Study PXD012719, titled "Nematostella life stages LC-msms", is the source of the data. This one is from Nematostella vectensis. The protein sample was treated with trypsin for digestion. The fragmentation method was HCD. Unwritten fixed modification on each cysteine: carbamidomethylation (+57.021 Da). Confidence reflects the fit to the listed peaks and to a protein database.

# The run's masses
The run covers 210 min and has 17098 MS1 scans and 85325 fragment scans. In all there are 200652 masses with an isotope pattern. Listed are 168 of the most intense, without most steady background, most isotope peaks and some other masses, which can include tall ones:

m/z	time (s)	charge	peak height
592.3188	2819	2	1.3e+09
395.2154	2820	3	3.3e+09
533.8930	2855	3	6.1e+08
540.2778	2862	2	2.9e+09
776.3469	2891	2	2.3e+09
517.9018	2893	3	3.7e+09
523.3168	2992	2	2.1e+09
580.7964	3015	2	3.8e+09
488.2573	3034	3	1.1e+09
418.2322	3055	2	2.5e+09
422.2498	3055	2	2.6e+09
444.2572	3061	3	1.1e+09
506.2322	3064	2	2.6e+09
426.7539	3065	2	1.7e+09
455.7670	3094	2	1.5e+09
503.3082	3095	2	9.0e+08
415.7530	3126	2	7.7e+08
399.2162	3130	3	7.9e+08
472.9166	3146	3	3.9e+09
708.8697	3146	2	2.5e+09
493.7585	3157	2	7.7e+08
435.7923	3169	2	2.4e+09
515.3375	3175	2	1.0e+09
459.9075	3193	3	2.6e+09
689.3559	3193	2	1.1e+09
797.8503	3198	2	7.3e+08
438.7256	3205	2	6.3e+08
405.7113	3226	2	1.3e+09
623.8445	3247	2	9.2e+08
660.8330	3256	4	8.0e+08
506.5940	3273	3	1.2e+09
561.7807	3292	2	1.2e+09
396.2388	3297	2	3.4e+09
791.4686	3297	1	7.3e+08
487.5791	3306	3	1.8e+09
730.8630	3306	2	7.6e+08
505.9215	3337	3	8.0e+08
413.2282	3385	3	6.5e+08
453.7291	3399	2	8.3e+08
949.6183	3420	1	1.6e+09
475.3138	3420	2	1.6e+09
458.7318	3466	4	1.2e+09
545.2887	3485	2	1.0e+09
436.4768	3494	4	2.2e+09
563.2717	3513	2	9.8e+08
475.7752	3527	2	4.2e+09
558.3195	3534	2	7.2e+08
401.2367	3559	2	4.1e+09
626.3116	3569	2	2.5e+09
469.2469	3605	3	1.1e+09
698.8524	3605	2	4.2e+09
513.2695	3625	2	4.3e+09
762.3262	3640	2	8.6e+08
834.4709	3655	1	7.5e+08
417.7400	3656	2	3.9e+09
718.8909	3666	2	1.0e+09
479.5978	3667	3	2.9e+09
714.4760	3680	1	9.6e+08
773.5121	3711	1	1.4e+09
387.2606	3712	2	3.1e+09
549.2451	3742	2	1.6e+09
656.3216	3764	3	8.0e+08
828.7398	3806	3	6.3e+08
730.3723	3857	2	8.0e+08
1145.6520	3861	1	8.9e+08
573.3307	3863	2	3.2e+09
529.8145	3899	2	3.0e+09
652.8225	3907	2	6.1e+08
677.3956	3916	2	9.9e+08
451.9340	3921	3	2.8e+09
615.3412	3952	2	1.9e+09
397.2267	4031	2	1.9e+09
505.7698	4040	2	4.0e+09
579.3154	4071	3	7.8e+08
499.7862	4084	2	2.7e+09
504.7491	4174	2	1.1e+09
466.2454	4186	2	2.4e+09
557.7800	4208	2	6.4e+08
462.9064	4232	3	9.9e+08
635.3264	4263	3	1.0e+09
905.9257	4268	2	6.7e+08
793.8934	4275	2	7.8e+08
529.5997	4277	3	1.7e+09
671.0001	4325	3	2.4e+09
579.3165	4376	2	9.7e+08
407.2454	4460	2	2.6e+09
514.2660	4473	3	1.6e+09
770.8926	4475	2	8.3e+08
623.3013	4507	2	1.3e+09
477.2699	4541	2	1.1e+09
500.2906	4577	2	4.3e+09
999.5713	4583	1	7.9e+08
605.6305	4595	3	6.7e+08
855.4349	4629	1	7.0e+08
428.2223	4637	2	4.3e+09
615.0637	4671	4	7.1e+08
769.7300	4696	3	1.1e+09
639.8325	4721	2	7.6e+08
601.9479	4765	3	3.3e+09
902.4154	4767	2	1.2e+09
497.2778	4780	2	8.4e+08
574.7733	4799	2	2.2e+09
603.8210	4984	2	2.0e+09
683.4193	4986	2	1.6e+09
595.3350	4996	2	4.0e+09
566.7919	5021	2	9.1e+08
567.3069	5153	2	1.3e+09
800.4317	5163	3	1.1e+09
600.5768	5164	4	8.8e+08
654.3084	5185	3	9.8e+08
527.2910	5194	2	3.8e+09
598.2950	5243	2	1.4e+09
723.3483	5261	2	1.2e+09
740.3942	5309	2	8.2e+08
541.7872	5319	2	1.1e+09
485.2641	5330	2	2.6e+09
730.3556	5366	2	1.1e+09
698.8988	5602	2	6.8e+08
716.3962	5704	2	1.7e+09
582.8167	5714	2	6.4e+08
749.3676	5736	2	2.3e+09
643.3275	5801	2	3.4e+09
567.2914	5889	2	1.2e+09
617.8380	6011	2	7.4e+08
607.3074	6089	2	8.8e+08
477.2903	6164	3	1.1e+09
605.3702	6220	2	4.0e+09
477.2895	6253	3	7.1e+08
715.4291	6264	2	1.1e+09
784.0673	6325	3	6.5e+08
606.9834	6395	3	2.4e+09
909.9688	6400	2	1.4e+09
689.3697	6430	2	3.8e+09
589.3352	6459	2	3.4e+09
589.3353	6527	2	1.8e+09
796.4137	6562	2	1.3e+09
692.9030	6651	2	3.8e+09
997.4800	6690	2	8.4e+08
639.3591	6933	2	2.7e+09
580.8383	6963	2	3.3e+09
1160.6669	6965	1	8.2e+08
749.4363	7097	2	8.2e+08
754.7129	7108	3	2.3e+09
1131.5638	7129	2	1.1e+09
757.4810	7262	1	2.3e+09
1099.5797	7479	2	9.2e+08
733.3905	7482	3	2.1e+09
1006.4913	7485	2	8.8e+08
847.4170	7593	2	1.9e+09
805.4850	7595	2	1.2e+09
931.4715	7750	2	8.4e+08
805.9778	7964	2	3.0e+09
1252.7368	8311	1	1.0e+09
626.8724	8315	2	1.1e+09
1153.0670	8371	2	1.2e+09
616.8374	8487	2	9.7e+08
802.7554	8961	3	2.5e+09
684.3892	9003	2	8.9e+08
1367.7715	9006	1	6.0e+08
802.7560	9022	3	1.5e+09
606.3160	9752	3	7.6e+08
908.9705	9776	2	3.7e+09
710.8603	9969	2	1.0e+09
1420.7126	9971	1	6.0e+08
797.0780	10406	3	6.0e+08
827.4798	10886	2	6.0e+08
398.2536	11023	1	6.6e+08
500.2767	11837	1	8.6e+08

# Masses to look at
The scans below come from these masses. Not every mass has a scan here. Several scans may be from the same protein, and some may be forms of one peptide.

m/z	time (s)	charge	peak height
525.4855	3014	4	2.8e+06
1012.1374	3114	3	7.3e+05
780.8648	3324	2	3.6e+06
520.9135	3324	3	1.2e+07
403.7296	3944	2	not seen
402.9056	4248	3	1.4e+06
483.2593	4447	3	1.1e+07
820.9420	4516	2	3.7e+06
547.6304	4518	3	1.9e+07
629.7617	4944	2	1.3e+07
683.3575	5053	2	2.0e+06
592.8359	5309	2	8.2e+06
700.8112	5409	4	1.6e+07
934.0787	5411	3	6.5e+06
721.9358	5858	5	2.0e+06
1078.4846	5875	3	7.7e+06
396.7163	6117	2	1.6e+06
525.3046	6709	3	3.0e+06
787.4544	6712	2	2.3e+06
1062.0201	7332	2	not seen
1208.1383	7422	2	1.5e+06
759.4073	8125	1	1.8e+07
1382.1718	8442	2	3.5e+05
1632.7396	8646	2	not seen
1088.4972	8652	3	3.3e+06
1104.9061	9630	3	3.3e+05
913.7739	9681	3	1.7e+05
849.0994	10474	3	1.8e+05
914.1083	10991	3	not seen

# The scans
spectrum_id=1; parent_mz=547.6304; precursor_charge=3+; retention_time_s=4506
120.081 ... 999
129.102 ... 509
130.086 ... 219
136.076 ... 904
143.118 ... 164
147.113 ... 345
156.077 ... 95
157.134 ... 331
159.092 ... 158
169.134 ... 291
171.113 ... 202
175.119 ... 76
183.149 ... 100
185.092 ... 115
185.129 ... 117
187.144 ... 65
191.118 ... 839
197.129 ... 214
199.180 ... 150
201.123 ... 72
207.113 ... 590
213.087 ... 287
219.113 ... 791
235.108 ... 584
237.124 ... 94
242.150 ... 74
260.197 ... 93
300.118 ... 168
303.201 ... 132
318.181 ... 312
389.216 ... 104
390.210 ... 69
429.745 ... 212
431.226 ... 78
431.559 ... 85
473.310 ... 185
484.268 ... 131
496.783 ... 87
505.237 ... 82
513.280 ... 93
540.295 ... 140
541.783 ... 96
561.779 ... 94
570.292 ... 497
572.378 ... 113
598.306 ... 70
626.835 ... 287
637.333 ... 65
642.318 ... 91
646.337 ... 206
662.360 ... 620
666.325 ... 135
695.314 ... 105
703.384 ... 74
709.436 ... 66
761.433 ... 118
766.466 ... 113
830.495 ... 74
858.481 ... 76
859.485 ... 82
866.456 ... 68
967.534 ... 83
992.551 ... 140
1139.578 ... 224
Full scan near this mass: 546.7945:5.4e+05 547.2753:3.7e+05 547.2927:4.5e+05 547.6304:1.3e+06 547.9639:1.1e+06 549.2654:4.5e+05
Best candidate: AFVAIGDSNGHVGLGVK - 0.99
Protein: Small ribosomal subunit protein uS5 (NEMVEDRAFT_v1g178799, A7RJJ7)
Peak labels: 120.08 immonium F, 129.10 y1-H2O, 130.09 y1-NH3, 143.12 VA-CO internal, 147.11 y1, 157.13 AI-CO internal, 171.11 VA internal, 185.13 AI internal, 191.12 a2, 219.11 b2, 242.15 AIG internal, 303.20 y3, 318.18 b3, 389.22 b4, 473.31 y5, 484.27 y10++, 541.78 y11++, 561.78 y12-NH3++, 570.29 y12++, 572.38 y6, 626.84 y13++, 662.36 y14++, 703.38 y15-NH3++, 709.44 y7, 766.47 y8, 967.53 y10, 1139.58 y12

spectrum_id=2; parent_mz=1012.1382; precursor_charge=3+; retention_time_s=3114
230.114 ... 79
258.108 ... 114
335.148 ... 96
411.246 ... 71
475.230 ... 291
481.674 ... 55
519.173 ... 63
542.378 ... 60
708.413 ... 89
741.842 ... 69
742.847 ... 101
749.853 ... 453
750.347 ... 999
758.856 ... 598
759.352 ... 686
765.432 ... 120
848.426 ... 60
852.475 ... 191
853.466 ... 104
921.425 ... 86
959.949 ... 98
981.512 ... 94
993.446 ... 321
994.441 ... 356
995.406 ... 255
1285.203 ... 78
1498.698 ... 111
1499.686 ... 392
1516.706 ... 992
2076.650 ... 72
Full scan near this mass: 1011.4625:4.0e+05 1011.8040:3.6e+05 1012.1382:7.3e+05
Best candidate: VDPPDEHILQQEDTAVAPPDSM[+15.9949]QGRDR isolated at M+2 - 0.35; or SVLVGDMPTFGSENTFEAIDRDELM[+15.9949]SR isolated at M+2 - 0.15
More than one peptide fits the precursor and some of the fragments.
Protein: Uncharacterized protein (NEMVEDRAFT_v1g243925, A7SA97), if the peptide is right
Peak labels for the first candidate: 230.11 QE-CO internal, 258.11 QE internal, 749.85 b13-H2O++, 750.35 b13-NH3++, 758.86 b13++, 759.35 b13++ M+1, 921.43 b17-NH3++, 1498.70 b13-H2O, 1499.69 b13-NH3, 1516.71 b13

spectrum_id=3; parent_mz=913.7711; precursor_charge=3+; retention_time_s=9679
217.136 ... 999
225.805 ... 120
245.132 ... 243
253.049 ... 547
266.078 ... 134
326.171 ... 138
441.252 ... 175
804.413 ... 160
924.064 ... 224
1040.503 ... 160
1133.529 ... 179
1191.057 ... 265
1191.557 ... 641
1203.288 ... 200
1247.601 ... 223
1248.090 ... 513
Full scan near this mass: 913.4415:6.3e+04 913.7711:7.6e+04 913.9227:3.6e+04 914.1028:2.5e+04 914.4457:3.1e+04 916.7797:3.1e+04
Best candidate: MIIDADLDEDGRVSYTEFVQFFK isolated at M+1 - 0.90
Protein: EF-hand domain-containing protein (NEMVEDRAFT_v1g236522, A7RPP0)
Peak labels: 217.14 a2, 245.13 b2, 441.25 y3, 804.41 y13++, 1040.50 y17++, 1133.53 y19++, 1191.06 y20++, 1191.56 y9-NH3, 1247.60 y21++

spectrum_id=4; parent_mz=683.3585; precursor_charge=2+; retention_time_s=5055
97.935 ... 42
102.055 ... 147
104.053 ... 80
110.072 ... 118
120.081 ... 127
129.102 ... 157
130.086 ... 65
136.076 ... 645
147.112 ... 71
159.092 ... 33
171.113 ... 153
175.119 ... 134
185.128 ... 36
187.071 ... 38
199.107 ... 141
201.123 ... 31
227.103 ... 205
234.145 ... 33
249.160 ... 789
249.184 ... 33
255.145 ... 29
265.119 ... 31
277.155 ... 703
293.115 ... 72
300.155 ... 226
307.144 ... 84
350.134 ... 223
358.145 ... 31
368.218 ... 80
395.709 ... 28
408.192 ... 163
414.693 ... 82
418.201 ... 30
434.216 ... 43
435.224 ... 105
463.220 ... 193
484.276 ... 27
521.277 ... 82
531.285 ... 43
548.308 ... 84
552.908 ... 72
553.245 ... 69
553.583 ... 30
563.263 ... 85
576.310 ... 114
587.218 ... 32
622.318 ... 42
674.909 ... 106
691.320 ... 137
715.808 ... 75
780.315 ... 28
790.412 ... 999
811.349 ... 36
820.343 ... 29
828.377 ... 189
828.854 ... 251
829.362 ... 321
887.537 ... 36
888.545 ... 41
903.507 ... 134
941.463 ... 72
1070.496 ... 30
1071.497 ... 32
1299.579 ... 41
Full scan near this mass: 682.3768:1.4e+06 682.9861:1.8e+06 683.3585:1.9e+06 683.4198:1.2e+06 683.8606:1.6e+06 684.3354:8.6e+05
Best candidate: LGEYLPATLTCK - 0.99
Protein: Uncharacterized protein (NEMVEDRAFT_v1g208073, A7S7Q0)
Peak labels: 102.06 immonium E, 129.10 y1-H2O, 130.09 y1-NH3, 136.08 immonium Y, 147.11 y1, 171.11 b2, 300.16 b3, 307.14 y2, 350.13 GEY internal, 395.71 y7++, 408.19 y3, 435.22 a4, 463.22 b4, 484.28 PATLT internal, 521.28 y4, 548.31 a5, 576.31 b5, 622.32 y5, 790.41 y7, 903.51 y8

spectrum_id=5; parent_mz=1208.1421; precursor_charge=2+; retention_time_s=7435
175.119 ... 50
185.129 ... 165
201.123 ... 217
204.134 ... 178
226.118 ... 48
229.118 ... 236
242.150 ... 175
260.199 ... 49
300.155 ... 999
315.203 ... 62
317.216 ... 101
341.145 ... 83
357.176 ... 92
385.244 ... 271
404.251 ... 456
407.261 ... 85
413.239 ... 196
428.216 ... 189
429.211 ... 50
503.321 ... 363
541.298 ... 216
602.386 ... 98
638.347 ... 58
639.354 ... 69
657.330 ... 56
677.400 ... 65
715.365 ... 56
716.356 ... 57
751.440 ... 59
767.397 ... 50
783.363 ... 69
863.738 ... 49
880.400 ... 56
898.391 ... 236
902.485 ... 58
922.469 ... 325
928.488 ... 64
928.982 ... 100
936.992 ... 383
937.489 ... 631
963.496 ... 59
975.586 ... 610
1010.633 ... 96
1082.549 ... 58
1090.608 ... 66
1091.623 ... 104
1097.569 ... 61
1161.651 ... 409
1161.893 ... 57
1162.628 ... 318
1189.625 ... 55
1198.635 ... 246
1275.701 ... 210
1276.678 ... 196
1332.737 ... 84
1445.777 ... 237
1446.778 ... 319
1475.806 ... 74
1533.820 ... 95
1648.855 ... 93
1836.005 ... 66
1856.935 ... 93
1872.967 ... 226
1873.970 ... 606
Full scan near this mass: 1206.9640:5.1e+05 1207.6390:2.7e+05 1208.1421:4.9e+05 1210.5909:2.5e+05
Best candidate: ALDLQPQDSN[+0.9840]GLADPYLVVSLGK isolated at M+1 - 0.85
Protein: C2 domain-containing protein (NEMVEDRAFT_v1g225466, A7TD10)
Peak labels: 185.13 b2, 201.12 SL internal, 204.13 y2, 226.12 QP internal, 229.12 LD internal, 242.15 LQ internal, 300.16 b3, 317.22 y3, 341.15 PQD internal, 357.18 DLQ internal, 385.24 a4, 404.25 y4, 413.24 b4, 503.32 y5, 541.30 b5, 602.39 y6, 638.35 b6, 639.35 b6 M+1, 767.40 y15++, 928.49 y18-H2O++, 928.98 y18-NH3++, 937.49 y18++, 975.59 y9, 1090.61 y10, 1161.65 y11, 1198.64 parent-H2O++, 1446.78 y14, 1533.82 y15, 1648.86 y16, 1856.94 y18-NH3, 1873.97 y18

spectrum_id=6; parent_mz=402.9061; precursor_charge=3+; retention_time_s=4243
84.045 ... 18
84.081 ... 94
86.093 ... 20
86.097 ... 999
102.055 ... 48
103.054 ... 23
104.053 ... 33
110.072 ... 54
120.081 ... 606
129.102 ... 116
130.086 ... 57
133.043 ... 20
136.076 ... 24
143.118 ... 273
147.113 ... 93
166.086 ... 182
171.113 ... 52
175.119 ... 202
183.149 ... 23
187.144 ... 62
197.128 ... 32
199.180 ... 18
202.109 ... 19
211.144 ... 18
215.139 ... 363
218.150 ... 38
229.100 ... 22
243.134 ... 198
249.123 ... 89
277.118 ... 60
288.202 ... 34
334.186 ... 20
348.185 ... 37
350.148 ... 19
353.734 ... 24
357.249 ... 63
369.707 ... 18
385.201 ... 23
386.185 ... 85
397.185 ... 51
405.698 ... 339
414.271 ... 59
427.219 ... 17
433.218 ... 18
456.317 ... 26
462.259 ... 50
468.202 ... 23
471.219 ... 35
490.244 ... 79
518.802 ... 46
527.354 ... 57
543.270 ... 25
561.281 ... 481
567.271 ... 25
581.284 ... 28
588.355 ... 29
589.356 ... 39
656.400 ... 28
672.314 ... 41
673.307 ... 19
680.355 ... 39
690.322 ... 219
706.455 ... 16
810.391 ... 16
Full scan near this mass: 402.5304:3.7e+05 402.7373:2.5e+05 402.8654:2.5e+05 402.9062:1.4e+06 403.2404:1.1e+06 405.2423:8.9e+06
Best candidate: GLLGCHIVPIK - 0.99
Protein: 26S proteasome non-ATPase regulatory subunit 9 (NEMVEDRAFT_v1g183435, A7RYI6)
Peak labels: 84.08 immonium K-NH3, 86.10 immonium L/I, 110.07 immonium H, 129.10 y1-H2O, 130.09 y1-NH3, 133.04 immonium C(cam), 143.12 a2, 147.11 y1, 171.11 b2, 353.73 y6++, 357.25 y3, 456.32 y4, 462.26 y8++, 468.20 LGCH internal, 518.80 y9++, 706.46 y6

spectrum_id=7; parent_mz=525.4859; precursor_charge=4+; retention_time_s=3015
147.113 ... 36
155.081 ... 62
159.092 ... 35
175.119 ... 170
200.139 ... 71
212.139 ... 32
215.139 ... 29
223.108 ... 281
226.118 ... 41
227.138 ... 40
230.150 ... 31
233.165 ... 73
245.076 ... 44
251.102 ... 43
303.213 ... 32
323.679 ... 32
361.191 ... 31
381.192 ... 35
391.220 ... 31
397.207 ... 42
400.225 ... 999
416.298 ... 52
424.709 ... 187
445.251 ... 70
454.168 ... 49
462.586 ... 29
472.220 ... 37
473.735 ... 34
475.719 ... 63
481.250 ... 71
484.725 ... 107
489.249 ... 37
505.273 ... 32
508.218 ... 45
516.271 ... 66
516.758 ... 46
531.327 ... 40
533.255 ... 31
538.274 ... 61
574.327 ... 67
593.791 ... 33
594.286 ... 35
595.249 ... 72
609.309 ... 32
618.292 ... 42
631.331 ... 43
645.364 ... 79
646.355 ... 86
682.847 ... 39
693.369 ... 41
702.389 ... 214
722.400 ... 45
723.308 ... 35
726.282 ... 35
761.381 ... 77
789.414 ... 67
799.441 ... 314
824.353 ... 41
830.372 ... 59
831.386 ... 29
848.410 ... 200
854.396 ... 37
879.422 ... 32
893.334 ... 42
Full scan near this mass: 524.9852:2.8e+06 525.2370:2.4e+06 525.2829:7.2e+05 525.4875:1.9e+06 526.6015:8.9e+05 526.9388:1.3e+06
Best candidate: KTMQECDENLSDDDLKR isolated at M+2 - 0.98
Protein: EF-hand domain-containing protein (NEMVEDRAFT_v1g236522, A7RPP0)
Peak labels: 175.12 y1, 200.14 y3-NH3++, 212.14 b2-H2O, 230.15 b2, 303.21 y2, 323.68 y5++, 361.19 b3, 381.19 y6++, 416.30 y3, 424.71 y7++, 472.22 b4-NH3, 481.25 y8++, 489.25 b4, 531.33 y4, 538.27 y9++, 593.79 y10-H2O++, 594.29 y10-NH3++, 618.29 b5, 646.36 y5, 761.38 y6, 831.39 y7-NH3, 848.41 y7

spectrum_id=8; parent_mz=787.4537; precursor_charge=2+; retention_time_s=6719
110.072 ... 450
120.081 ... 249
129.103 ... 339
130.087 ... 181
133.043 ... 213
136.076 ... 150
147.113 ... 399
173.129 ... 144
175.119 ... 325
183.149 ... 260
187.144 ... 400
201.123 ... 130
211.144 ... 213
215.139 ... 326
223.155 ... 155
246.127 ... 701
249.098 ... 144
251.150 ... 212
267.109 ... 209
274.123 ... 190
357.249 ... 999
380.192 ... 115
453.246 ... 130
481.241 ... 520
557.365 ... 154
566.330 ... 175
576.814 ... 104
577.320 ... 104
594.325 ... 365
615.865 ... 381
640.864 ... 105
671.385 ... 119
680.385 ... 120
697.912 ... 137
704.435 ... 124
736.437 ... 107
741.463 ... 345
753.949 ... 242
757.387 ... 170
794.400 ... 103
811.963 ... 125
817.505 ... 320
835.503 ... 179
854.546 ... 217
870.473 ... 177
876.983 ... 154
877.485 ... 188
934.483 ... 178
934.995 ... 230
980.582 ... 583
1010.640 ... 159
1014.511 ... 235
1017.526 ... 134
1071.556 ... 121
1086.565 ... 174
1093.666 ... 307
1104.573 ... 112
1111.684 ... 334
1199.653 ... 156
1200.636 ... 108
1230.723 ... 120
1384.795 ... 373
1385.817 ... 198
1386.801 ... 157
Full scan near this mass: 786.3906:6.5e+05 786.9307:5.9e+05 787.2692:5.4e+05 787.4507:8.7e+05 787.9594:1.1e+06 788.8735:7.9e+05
Best candidate: TLEHIYLFSLPIK - 0.99
Protein: Small ribosomal subunit protein uS5 (NEMVEDRAFT_v1g178799, A7RJJ7)
Peak labels: 110.07 immonium H, 120.08 immonium F, 129.10 y1-H2O, 130.09 y1-NH3, 136.08 immonium Y, 147.11 y1, 173.13 SL-CO internal, 183.15 LP-CO internal, 187.14 a2, 201.12 SL internal, 211.14 LP internal, 215.14 b2, 223.16 HI-CO internal, 249.10 EH-H2O internal, 251.15 HI internal, 267.11 EH internal, 357.25 y3, 380.19 LEH internal, 453.25 a4, 481.24 b4, 557.37 y5, 566.33 a5, 594.33 b5, 615.87 y10++, 671.39 y11-H2O++, 680.39 y11++, 704.44 y6, 757.39 b6, 870.47 b7, 980.58 y8, 1086.57 b9-H2O, 1093.67 y9, 1104.57 b9, 1199.65 b10-H2O, 1230.72 y10

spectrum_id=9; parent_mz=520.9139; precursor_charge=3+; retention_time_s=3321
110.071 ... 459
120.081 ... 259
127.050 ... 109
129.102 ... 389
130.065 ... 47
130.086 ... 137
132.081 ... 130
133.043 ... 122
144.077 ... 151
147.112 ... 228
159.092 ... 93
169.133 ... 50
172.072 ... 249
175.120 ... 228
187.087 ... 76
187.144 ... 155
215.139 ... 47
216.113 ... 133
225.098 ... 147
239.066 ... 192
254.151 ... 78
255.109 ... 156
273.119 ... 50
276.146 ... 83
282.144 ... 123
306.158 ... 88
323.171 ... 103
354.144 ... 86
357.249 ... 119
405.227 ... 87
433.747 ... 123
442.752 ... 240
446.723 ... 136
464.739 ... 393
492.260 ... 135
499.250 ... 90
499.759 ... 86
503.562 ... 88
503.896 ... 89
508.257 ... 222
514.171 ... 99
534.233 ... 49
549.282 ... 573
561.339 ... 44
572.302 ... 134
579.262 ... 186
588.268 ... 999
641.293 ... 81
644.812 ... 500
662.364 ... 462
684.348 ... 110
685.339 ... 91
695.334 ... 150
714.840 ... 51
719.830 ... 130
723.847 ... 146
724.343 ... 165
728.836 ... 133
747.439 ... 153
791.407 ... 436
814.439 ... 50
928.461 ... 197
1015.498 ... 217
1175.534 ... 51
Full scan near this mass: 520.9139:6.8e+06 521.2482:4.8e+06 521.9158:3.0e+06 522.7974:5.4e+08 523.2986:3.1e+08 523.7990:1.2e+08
Best candidate: NGTICSHELGSVMR - 0.99
Protein: EF-hand domain-containing protein (NEMVEDRAFT_v1g236522, A7RPP0)
Peak labels: 110.07 immonium H, 133.04 immonium C(cam), 144.08 a2, 172.07 b2, 175.12 y1, 187.14 TI-CO internal, 215.14 TI internal, 225.10 SH internal, 255.11 b3-H2O, 273.12 b3, 306.16 y2, 323.17 y6-NH3++, 354.14 SHE internal, 405.23 y3, 464.74 y8++, 492.26 y4, 499.25 y9-H2O++, 508.26 y9++, 514.17 CSHE internal, 549.28 y5, 579.26 y10-H2O++, 588.27 y10++, 644.81 y11++, 662.36 y6, 695.33 y12++, 714.84 y13-H2O++, 723.85 y13++, 724.34 y13++ M+1, 791.41 y7, 928.46 y8, 1015.50 y9, 1175.53 y10
Likely co-fragmented peptide: GVHSVGFPLK (2+), giving 147.11 y1, 357.25 y3, 561.34 y5, 684.35 b7, 747.44 y7

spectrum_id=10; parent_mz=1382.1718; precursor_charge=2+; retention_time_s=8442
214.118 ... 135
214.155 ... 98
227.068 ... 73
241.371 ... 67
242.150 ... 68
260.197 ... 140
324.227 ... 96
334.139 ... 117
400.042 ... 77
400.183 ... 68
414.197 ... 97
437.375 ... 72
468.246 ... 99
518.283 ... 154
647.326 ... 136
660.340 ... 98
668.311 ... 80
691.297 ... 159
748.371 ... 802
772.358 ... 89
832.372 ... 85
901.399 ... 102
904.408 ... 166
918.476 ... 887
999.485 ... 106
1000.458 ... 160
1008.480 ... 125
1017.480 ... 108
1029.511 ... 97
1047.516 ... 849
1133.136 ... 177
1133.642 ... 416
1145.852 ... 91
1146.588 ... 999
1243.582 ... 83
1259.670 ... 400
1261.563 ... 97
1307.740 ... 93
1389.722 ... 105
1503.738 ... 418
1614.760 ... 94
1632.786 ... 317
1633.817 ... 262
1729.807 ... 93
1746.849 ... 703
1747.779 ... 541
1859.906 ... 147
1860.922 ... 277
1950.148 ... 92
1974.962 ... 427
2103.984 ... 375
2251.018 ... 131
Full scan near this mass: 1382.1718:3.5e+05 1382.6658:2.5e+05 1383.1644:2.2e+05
Best candidate: VNLGEFEDINEDEIVEGLTEEELK - 0.90
Protein: Tropomodulin (NEMVEDRAFT_v1g102755, A7S397)
Peak labels: 214.12 b2, 260.20 y2, 334.14 GEF internal, 414.20 NLGE internal, 518.28 y4, 647.33 y5, 660.34 b6, 748.37 y6, 772.36 b7-NH3, 904.41 b8, 918.48 y8, 999.49 b9-H2O, 1000.46 b9-NH3, 1017.48 b9, 1029.51 y9-H2O, 1047.52 y9, 1146.59 y10, 1259.67 y11, 1503.74 y13, 1614.76 y14-H2O, 1632.79 y14, 1729.81 y15-NH3, 1746.85 y15, 1859.91 y16, 1860.92 y16 M+1, 1974.96 y17, 2103.98 y18, 2251.02 y19

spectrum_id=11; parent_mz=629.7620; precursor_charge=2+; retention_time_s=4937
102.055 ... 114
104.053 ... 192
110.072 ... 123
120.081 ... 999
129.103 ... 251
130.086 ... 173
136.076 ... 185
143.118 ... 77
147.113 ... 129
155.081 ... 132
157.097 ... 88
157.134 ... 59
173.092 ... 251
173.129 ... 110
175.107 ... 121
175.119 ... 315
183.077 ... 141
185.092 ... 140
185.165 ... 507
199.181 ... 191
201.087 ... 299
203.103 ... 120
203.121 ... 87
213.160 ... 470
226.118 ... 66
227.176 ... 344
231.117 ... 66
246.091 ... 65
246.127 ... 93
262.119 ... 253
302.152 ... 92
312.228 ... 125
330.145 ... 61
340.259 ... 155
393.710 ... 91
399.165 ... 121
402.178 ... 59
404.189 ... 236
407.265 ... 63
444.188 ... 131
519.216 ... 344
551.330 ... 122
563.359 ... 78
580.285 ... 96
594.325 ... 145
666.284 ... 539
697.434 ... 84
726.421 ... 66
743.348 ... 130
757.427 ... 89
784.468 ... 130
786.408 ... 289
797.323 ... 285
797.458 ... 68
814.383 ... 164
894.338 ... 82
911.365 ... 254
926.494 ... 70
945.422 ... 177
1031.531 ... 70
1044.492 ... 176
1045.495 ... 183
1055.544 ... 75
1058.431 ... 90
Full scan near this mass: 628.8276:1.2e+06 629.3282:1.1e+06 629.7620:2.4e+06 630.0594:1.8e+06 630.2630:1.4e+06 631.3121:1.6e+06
Best candidate: EAFNMFDNDR - 0.99
Protein: EF-hand domain-containing protein (NEMVEDRAFT_v1g236522, A7RPP0)
Peak labels: 102.06 a1, 104.05 immonium M, 120.08 immonium F, 173.09 a2, 175.12 y1, 183.08 b2-H2O, 201.09 b2, 246.09 NM internal, 262.12 FN internal, 330.15 b3-H2O, 399.17 y6++, 404.19 y3, 444.19 b4-H2O, 519.22 y4, 666.28 y5, 797.32 y6, 894.34 y7-NH3, 911.37 y7, 1058.43 y8

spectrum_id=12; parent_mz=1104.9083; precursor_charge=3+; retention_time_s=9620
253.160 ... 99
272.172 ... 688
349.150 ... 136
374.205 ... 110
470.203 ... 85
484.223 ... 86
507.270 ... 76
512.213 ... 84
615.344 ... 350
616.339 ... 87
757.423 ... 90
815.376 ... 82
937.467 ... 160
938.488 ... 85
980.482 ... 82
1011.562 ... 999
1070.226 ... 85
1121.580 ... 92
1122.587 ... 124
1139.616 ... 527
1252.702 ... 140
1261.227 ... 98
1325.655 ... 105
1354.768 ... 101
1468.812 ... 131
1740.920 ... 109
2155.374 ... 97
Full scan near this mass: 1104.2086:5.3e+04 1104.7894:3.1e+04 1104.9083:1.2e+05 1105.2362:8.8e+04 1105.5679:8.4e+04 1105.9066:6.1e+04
Best candidate: YSNFVGFPIYLNGVCINTIQPLWTLEPR isolated at M+1 - 0.75; or YSNFVGFPIYLN[+0.9840]GVCINTIQPLWTLEPR - 0.15
Deamidation and a 13C precursor both add about 1 Da.
Protein: Heat shock protein 75 kDa, mitochondrial (NEMVEDRAFT_v1g162107, A7RS03)
Peak labels for the first candidate: 272.17 y2, 349.15 SNF internal, 374.21 PIY internal, 512.21 b4, 615.34 y5, 815.38 b7, 1011.56 y8, 1122.59 y9-NH3, 1139.62 y9, 1252.70 y10, 1740.92 y14

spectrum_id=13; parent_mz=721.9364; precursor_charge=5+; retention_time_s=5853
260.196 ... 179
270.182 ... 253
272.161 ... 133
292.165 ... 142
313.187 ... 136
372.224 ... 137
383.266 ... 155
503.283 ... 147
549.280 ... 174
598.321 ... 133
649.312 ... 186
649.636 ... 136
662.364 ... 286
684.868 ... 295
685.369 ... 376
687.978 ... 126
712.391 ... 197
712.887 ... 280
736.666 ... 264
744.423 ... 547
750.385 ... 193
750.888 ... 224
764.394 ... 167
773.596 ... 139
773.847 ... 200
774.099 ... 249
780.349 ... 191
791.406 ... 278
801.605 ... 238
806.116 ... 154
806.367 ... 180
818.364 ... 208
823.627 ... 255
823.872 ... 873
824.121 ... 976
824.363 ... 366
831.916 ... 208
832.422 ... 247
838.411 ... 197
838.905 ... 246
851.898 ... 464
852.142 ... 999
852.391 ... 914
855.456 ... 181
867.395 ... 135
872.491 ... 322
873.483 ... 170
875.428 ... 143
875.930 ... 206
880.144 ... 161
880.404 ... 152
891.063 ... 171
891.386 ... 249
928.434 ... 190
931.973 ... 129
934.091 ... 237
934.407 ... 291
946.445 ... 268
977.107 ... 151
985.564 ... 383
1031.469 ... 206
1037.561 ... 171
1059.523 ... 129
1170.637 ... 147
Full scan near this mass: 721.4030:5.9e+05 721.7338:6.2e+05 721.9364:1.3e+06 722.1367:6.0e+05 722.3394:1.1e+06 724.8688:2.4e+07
Best candidate: AQIAEYKEAFNMFDNDRNGTICSHELGSVMR isolated at M+2 - 0.60; or AQIAEYKEAFNMFDNDRN[+0.9840]GTICSHELGSVMR isolated at M+1 - 0.25
Deamidation and a 13C precursor both add about 1 Da.
Protein: EF-hand domain-containing protein (NEMVEDRAFT_v1g236522, A7RPP0)
Peak labels for the first candidate: 313.19 b3, 549.28 y5, 662.36 y6, 736.67 y19+++, 780.35 y20+++, 791.41 y7, 818.36 y21+++, 867.40 y22+++, 891.06 y23+++

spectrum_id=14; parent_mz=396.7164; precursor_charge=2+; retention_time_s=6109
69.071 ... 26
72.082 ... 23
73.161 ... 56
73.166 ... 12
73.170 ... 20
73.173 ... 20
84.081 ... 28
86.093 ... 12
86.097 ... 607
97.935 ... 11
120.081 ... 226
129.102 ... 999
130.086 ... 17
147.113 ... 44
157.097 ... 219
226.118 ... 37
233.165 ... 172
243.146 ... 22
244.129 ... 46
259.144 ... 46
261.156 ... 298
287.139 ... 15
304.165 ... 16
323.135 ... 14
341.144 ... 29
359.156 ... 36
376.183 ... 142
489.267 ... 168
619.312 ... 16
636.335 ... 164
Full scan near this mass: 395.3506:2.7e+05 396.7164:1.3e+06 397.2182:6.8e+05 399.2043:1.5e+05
Best candidate: no peptide assigned

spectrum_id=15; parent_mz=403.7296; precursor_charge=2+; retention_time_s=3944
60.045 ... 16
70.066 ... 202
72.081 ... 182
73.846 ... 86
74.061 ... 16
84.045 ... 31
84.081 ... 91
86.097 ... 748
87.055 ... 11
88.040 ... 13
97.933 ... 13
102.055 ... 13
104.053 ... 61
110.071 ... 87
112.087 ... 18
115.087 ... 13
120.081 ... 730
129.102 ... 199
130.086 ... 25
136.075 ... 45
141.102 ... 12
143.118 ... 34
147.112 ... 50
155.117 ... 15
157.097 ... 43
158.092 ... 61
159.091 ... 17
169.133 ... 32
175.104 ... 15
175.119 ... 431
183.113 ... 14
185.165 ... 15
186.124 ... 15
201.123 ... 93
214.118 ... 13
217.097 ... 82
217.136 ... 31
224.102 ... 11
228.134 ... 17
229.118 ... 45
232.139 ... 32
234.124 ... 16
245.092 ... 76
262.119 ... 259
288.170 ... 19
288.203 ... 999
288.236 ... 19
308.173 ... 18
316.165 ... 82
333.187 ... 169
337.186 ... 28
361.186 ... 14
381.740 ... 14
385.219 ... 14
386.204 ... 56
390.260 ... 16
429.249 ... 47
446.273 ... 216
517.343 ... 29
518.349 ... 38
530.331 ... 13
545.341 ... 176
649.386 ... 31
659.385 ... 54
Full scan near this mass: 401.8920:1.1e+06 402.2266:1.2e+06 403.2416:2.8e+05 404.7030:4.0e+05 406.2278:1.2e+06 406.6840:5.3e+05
Best candidate: FNVLTGR - 0.99
Protein: Uncharacterized protein (NEMVEDRAFT_v1g208073, A7S7Q0)
Peak labels: 72.08 immonium V, 74.06 immonium T, 86.10 immonium L/I, 87.06 immonium N, 112.09 immonium R-NH3, 120.08 immonium F, 158.09 y1-NH3, 175.12 y1, 186.12 NV-CO internal, 214.12 NV internal, 232.14 y2, 234.12 a2, 245.09 b2-NH3, 262.12 b2, 316.17 y3-NH3, 333.19 y3, 361.19 b3, 429.25 y4-NH3, 446.27 y4, 545.34 y5, 659.39 y6

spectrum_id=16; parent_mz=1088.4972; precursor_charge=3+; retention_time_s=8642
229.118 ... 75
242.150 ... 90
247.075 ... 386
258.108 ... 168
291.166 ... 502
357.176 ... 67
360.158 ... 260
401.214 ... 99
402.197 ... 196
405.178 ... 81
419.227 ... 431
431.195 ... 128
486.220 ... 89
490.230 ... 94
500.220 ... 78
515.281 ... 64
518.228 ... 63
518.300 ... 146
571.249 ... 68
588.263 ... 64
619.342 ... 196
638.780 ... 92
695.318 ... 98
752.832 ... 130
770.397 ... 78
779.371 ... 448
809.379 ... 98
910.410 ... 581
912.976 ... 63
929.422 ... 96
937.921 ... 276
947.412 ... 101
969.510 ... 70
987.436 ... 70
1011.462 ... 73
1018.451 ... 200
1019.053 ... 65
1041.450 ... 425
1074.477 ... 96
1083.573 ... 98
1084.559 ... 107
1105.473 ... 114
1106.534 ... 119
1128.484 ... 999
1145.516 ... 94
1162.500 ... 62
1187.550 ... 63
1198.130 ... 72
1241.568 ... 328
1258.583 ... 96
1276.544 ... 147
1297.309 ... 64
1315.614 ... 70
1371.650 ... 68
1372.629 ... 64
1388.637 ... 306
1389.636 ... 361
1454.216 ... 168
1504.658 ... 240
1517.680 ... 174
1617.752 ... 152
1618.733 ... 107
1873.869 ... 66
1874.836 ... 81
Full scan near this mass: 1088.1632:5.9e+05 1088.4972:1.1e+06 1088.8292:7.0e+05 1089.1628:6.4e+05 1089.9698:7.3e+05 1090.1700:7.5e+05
Best candidate: DMIASADKDASGNIDLQEFLSMMCTVQSGK isolated at M+1 - 0.99
Protein: EF-hand domain-containing protein (NEMVEDRAFT_v1g236522, A7RPP0)
Peak labels: 229.12 ID internal, 242.15 LQ internal, 247.08 b2, 258.11 QE internal, 291.17 y3, 357.18 DLQ internal, 360.16 b3, 401.21 y4-H2O, 402.20 y4-NH3, 405.18 QEF internal, 419.23 y4, 431.20 b4, 486.22 DLQE internal, 490.23 a5, 500.22 b5-H2O, 518.23 b5, 571.25 b6-H2O, 619.34 y6, 638.78 b13++, 695.32 b14++, 752.83 b15++, 779.37 y7, 809.38 b16++, 910.41 y8, 937.92 b18++, 947.41 b9, 1011.46 b19++, 1018.45 b10, 1041.45 y9, 1105.47 b11, 1128.48 y10, 1162.50 b12, 1241.57 y11, 1276.54 b13, 1388.64 y12, 1389.64 b14, 1504.66 b15, 1517.68 y13, 1617.75 b16, 1874.84 b18

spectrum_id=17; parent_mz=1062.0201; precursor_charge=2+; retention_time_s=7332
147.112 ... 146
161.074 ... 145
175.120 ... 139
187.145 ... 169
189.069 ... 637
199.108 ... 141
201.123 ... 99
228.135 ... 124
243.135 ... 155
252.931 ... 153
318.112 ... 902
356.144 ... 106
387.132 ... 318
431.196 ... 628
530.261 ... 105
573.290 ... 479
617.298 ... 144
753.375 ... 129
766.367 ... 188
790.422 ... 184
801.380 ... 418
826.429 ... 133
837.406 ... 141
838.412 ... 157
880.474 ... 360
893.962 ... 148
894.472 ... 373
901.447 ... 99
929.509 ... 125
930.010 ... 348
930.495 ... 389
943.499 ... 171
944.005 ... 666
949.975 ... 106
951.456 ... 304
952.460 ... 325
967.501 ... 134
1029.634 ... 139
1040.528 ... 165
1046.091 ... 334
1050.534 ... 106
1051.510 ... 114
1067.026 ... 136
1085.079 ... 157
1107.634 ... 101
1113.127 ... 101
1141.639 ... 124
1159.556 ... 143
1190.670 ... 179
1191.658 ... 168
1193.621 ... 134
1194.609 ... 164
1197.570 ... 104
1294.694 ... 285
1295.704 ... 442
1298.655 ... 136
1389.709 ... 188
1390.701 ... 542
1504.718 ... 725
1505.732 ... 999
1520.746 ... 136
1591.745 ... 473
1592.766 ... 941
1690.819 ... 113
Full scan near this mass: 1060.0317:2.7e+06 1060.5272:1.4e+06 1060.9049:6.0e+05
Best candidate: GMELVSPEDLVNASQQFEK isolated at M+2 - 0.99
Protein: Vacuolar protein-sorting-associated protein 36 (NEMVEDRAFT_v1g87710, A7RNF5)
Peak labels: 147.11 y1, 161.07 a2, 189.07 b2, 318.11 b3, 431.20 b4, 530.26 b5, 573.29 y10-H2O++, 617.30 b6, 766.37 y6, 837.41 y7, 838.41 y7 M+1, 893.96 y16-NH3++, 951.46 y8, 952.46 y8 M+1, 1050.53 y9, 1504.72 y13, 1505.73 y13 M+1, 1591.75 y14, 1690.82 y15

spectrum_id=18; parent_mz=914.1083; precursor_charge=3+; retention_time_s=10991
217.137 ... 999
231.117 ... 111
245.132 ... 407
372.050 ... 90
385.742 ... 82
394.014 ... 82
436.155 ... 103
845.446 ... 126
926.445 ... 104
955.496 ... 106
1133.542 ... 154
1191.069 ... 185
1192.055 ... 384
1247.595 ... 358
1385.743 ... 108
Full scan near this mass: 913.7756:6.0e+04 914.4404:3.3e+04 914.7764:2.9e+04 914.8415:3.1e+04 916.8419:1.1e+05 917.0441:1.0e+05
Best candidate: MIIDADLDEDGRVSYTEFVQFFK isolated at M+2 - 0.60
Protein: EF-hand domain-containing protein (NEMVEDRAFT_v1g236522, A7RPP0), if the peptide is right
Peak labels: 217.14 a2, 245.13 b2, 926.45 y15++, 1133.54 y19++, 1191.07 y20++, 1247.60 y21++

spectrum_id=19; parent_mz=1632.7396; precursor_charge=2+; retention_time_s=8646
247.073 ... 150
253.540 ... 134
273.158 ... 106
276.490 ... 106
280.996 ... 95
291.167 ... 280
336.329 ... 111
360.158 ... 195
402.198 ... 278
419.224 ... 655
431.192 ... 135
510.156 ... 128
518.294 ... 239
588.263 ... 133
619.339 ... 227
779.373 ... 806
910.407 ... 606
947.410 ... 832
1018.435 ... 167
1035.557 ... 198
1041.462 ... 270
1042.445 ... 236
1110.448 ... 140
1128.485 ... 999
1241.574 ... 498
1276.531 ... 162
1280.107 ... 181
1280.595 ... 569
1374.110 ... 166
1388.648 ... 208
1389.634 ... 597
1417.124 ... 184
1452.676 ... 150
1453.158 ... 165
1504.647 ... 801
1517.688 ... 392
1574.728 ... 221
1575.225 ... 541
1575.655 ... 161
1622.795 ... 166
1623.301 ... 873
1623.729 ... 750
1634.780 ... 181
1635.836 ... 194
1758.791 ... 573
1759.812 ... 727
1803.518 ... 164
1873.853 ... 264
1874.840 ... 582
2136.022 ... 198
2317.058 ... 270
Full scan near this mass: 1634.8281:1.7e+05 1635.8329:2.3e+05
Best candidate: DMIASADKDASGNIDLQEFLSMMCTVQSGK isolated at M+2 - 0.85; or DMIASADKDASGNIDLQ[+0.9840]EFLSMMCTVQSGK isolated at M+1 - 0.15
Deamidation and a 13C precursor both add about 1 Da.
Protein: EF-hand domain-containing protein (NEMVEDRAFT_v1g236522, A7RPP0)
Peak labels for the first candidate: 247.07 b2, 273.16 y3-H2O, 291.17 y3, 360.16 b3, 402.20 y4-NH3, 419.22 y4, 431.19 b4, 518.29 y5, 619.34 y6, 779.37 y7, 910.41 y8, 947.41 b9, 1018.44 b10, 1041.46 y9, 1128.49 y10, 1241.57 y11, 1276.53 b13, 1280.11 y23++, 1388.65 y12, 1389.63 b14, 1504.65 b15, 1517.69 y13, 1758.79 y15, 1873.85 y16, 1874.84 b18

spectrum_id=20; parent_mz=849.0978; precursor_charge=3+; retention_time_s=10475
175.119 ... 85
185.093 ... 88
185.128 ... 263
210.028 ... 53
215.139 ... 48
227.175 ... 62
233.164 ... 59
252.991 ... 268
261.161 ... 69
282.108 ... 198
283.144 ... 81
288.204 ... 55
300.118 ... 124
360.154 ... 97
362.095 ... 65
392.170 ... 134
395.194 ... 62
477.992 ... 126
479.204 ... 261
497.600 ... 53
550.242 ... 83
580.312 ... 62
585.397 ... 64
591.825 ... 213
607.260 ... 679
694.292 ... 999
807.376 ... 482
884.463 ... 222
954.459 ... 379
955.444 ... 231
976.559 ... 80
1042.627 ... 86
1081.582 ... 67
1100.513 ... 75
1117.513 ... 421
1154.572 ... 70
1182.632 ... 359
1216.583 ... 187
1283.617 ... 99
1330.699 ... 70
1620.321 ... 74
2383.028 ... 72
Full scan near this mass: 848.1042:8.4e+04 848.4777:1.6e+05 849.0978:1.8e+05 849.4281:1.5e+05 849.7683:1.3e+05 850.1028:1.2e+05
Best candidate: ALITDEQLLNAFVYFLSGASGCR - 0.99
Protein: Kinase (NEMVEDRAFT_v1g219446, A7SYC7)
Peak labels: 175.12 y1, 185.13 b2, 215.14 IT internal, 227.18 LI internal, 233.16 FL-CO internal, 261.16 FL internal, 392.17 y3, 395.19 y8-H2O++, 479.20 y4, 550.24 y5, 607.26 y6, 694.29 y7, 807.38 y8, 884.46 b8, 954.46 y9, 1117.51 y10, 1182.63 b11, 1216.58 y11

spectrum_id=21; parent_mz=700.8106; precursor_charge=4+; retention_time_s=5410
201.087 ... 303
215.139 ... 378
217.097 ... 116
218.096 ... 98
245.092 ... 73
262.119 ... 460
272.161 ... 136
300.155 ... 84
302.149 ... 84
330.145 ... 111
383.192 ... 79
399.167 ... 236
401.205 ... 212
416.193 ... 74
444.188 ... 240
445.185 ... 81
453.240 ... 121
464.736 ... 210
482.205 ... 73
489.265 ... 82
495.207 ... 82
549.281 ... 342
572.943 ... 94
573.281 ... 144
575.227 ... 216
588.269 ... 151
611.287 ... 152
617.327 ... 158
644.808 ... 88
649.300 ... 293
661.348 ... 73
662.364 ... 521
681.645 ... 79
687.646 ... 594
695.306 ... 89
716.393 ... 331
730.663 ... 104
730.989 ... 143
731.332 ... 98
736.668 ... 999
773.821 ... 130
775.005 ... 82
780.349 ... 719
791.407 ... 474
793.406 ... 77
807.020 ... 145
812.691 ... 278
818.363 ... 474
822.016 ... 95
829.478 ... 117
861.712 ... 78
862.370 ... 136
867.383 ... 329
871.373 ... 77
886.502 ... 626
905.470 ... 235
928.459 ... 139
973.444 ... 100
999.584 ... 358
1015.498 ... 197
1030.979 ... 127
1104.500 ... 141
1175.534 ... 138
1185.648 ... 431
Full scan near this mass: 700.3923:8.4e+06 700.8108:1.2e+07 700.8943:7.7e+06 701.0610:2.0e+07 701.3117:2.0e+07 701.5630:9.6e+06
Against scan 9, the neutral mass is about 1239.49 Da heavier. Shared peaks include scan 9's y6, y7, y8, y8++, y9, y10, y10++ and y11++.
Best candidate: EAFNMFDNDRNGTICSHELGSVMR - 0.99
Protein: EF-hand domain-containing protein (NEMVEDRAFT_v1g236522, A7RPP0)
Peak labels: 201.09 b2, 215.14 TI internal, 262.12 FN internal, 272.16 GTI internal, 300.16 ELG internal, 330.15 b3-H2O, 444.19 b4-H2O, 464.74 y8++, 549.28 y5, 572.94 y15+++, 573.28 y15+++ M+1, 575.23 b5-H2O, 588.27 y10++, 611.29 y16+++, 644.81 y11++, 649.30 y17+++, 662.36 y6, 687.65 y18+++, 736.67 y19+++, 780.35 y20+++, 791.41 y7, 818.36 y21+++, 867.38 y22+++, 928.46 y8, 973.44 y17++, 1015.50 y9, 1104.50 y19++, 1175.53 y10

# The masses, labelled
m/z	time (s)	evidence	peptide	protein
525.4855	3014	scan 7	KTMQECDENLSDDDLKR isolated at M+2	EF-hand domain-containing protein (A7RPP0)
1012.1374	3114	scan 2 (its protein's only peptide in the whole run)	VDPPDEHILQQEDTAVAPPDSM[+15.9949]QGRDR isolated at M+2 (only a guess)	Uncharacterized protein (A7SA97), if the peptide is right (rests on one peptide)
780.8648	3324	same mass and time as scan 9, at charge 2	NGTICSHELGSVMR	EF-hand domain-containing protein (A7RPP0)
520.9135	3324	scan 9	NGTICSHELGSVMR	EF-hand domain-containing protein (A7RPP0)
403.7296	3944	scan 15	FNVLTGR	Uncharacterized protein (A7S7Q0)
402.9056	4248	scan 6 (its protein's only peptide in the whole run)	GLLGCHIVPIK	26S proteasome non-ATPase regulatory subunit 9 (A7RYI6) (rests on one peptide)
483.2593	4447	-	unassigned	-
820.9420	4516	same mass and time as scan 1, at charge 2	AFVAIGDSNGHVGLGVK	Small ribosomal subunit protein uS5 (A7RJJ7)
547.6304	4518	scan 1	AFVAIGDSNGHVGLGVK	Small ribosomal subunit protein uS5 (A7RJJ7)
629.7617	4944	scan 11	EAFNMFDNDR	EF-hand domain-containing protein (A7RPP0)
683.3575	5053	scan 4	LGEYLPATLTCK	Uncharacterized protein (A7S7Q0)
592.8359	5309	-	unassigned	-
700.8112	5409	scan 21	EAFNMFDNDRNGTICSHELGSVMR	EF-hand domain-containing protein (A7RPP0)
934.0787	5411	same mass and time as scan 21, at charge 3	EAFNMFDNDRNGTICSHELGSVMR	EF-hand domain-containing protein (A7RPP0)
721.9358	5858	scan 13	AQIAEYKEAFNMFDNDRNGTICSHELGSVMR isolated at M+2 (uncertain)	EF-hand domain-containing protein (A7RPP0)
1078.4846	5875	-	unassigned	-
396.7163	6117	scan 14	unassigned	-
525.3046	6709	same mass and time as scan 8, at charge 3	TLEHIYLFSLPIK	Small ribosomal subunit protein uS5 (A7RJJ7)
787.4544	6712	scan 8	TLEHIYLFSLPIK	Small ribosomal subunit protein uS5 (A7RJJ7)
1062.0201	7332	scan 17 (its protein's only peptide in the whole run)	GMELVSPEDLVNASQQFEK isolated at M+2	Vacuolar protein-sorting-associated protein 36 (A7RNF5) (rests on one peptide)
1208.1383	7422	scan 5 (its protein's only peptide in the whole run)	ALDLQPQDSN[+0.9840]GLADPYLVVSLGK isolated at M+1	C2 domain-containing protein (A7TD10) (rests on one peptide)
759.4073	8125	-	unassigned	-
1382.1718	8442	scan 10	VNLGEFEDINEDEIVEGLTEEELK	Tropomodulin (A7S397)
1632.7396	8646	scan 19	DMIASADKDASGNIDLQEFLSMMCTVQSGK isolated at M+2	EF-hand domain-containing protein (A7RPP0)
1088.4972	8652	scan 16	DMIASADKDASGNIDLQEFLSMMCTVQSGK isolated at M+1	EF-hand domain-containing protein (A7RPP0)
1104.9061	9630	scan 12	YSNFVGFPIYLNGVCINTIQPLWTLEPR isolated at M+1 (uncertain)	Heat shock protein 75 kDa, mitochondrial (A7RS03)
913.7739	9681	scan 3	MIIDADLDEDGRVSYTEFVQFFK isolated at M+1	EF-hand domain-containing protein (A7RPP0)
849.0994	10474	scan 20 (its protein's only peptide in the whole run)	ALITDEQLLNAFVYFLSGASGCR	Kinase (A7SYC7) (rests on one peptide)
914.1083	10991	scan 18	MIIDADLDEDGRVSYTEFVQFFK isolated at M+2 (uncertain)	EF-hand domain-containing protein (A7RPP0), if the peptide is right

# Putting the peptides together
- Scans 1 and 8: 2 peptides of Small ribosomal subunit protein uS5 (NEMVEDRAFT_v1g178799, A7RJJ7). These scans cover residues 61-73 and 110-126 of its 288 residues.
- Scans 3, 7, 9, 11, 13, 16, 19 and 21: 7 peptides of EF-hand domain-containing protein (NEMVEDRAFT_v1g236522, A7RPP0). These scans cover residues 8-38, 51-80 and 106-145 of its 148 residues. Scan 18 may belong here too.
- Scans 4 and 15: 2 peptides of Uncharacterized protein (NEMVEDRAFT_v1g208073, A7S7Q0). These scans cover residues 153-159 and 206-217 of its 327 residues.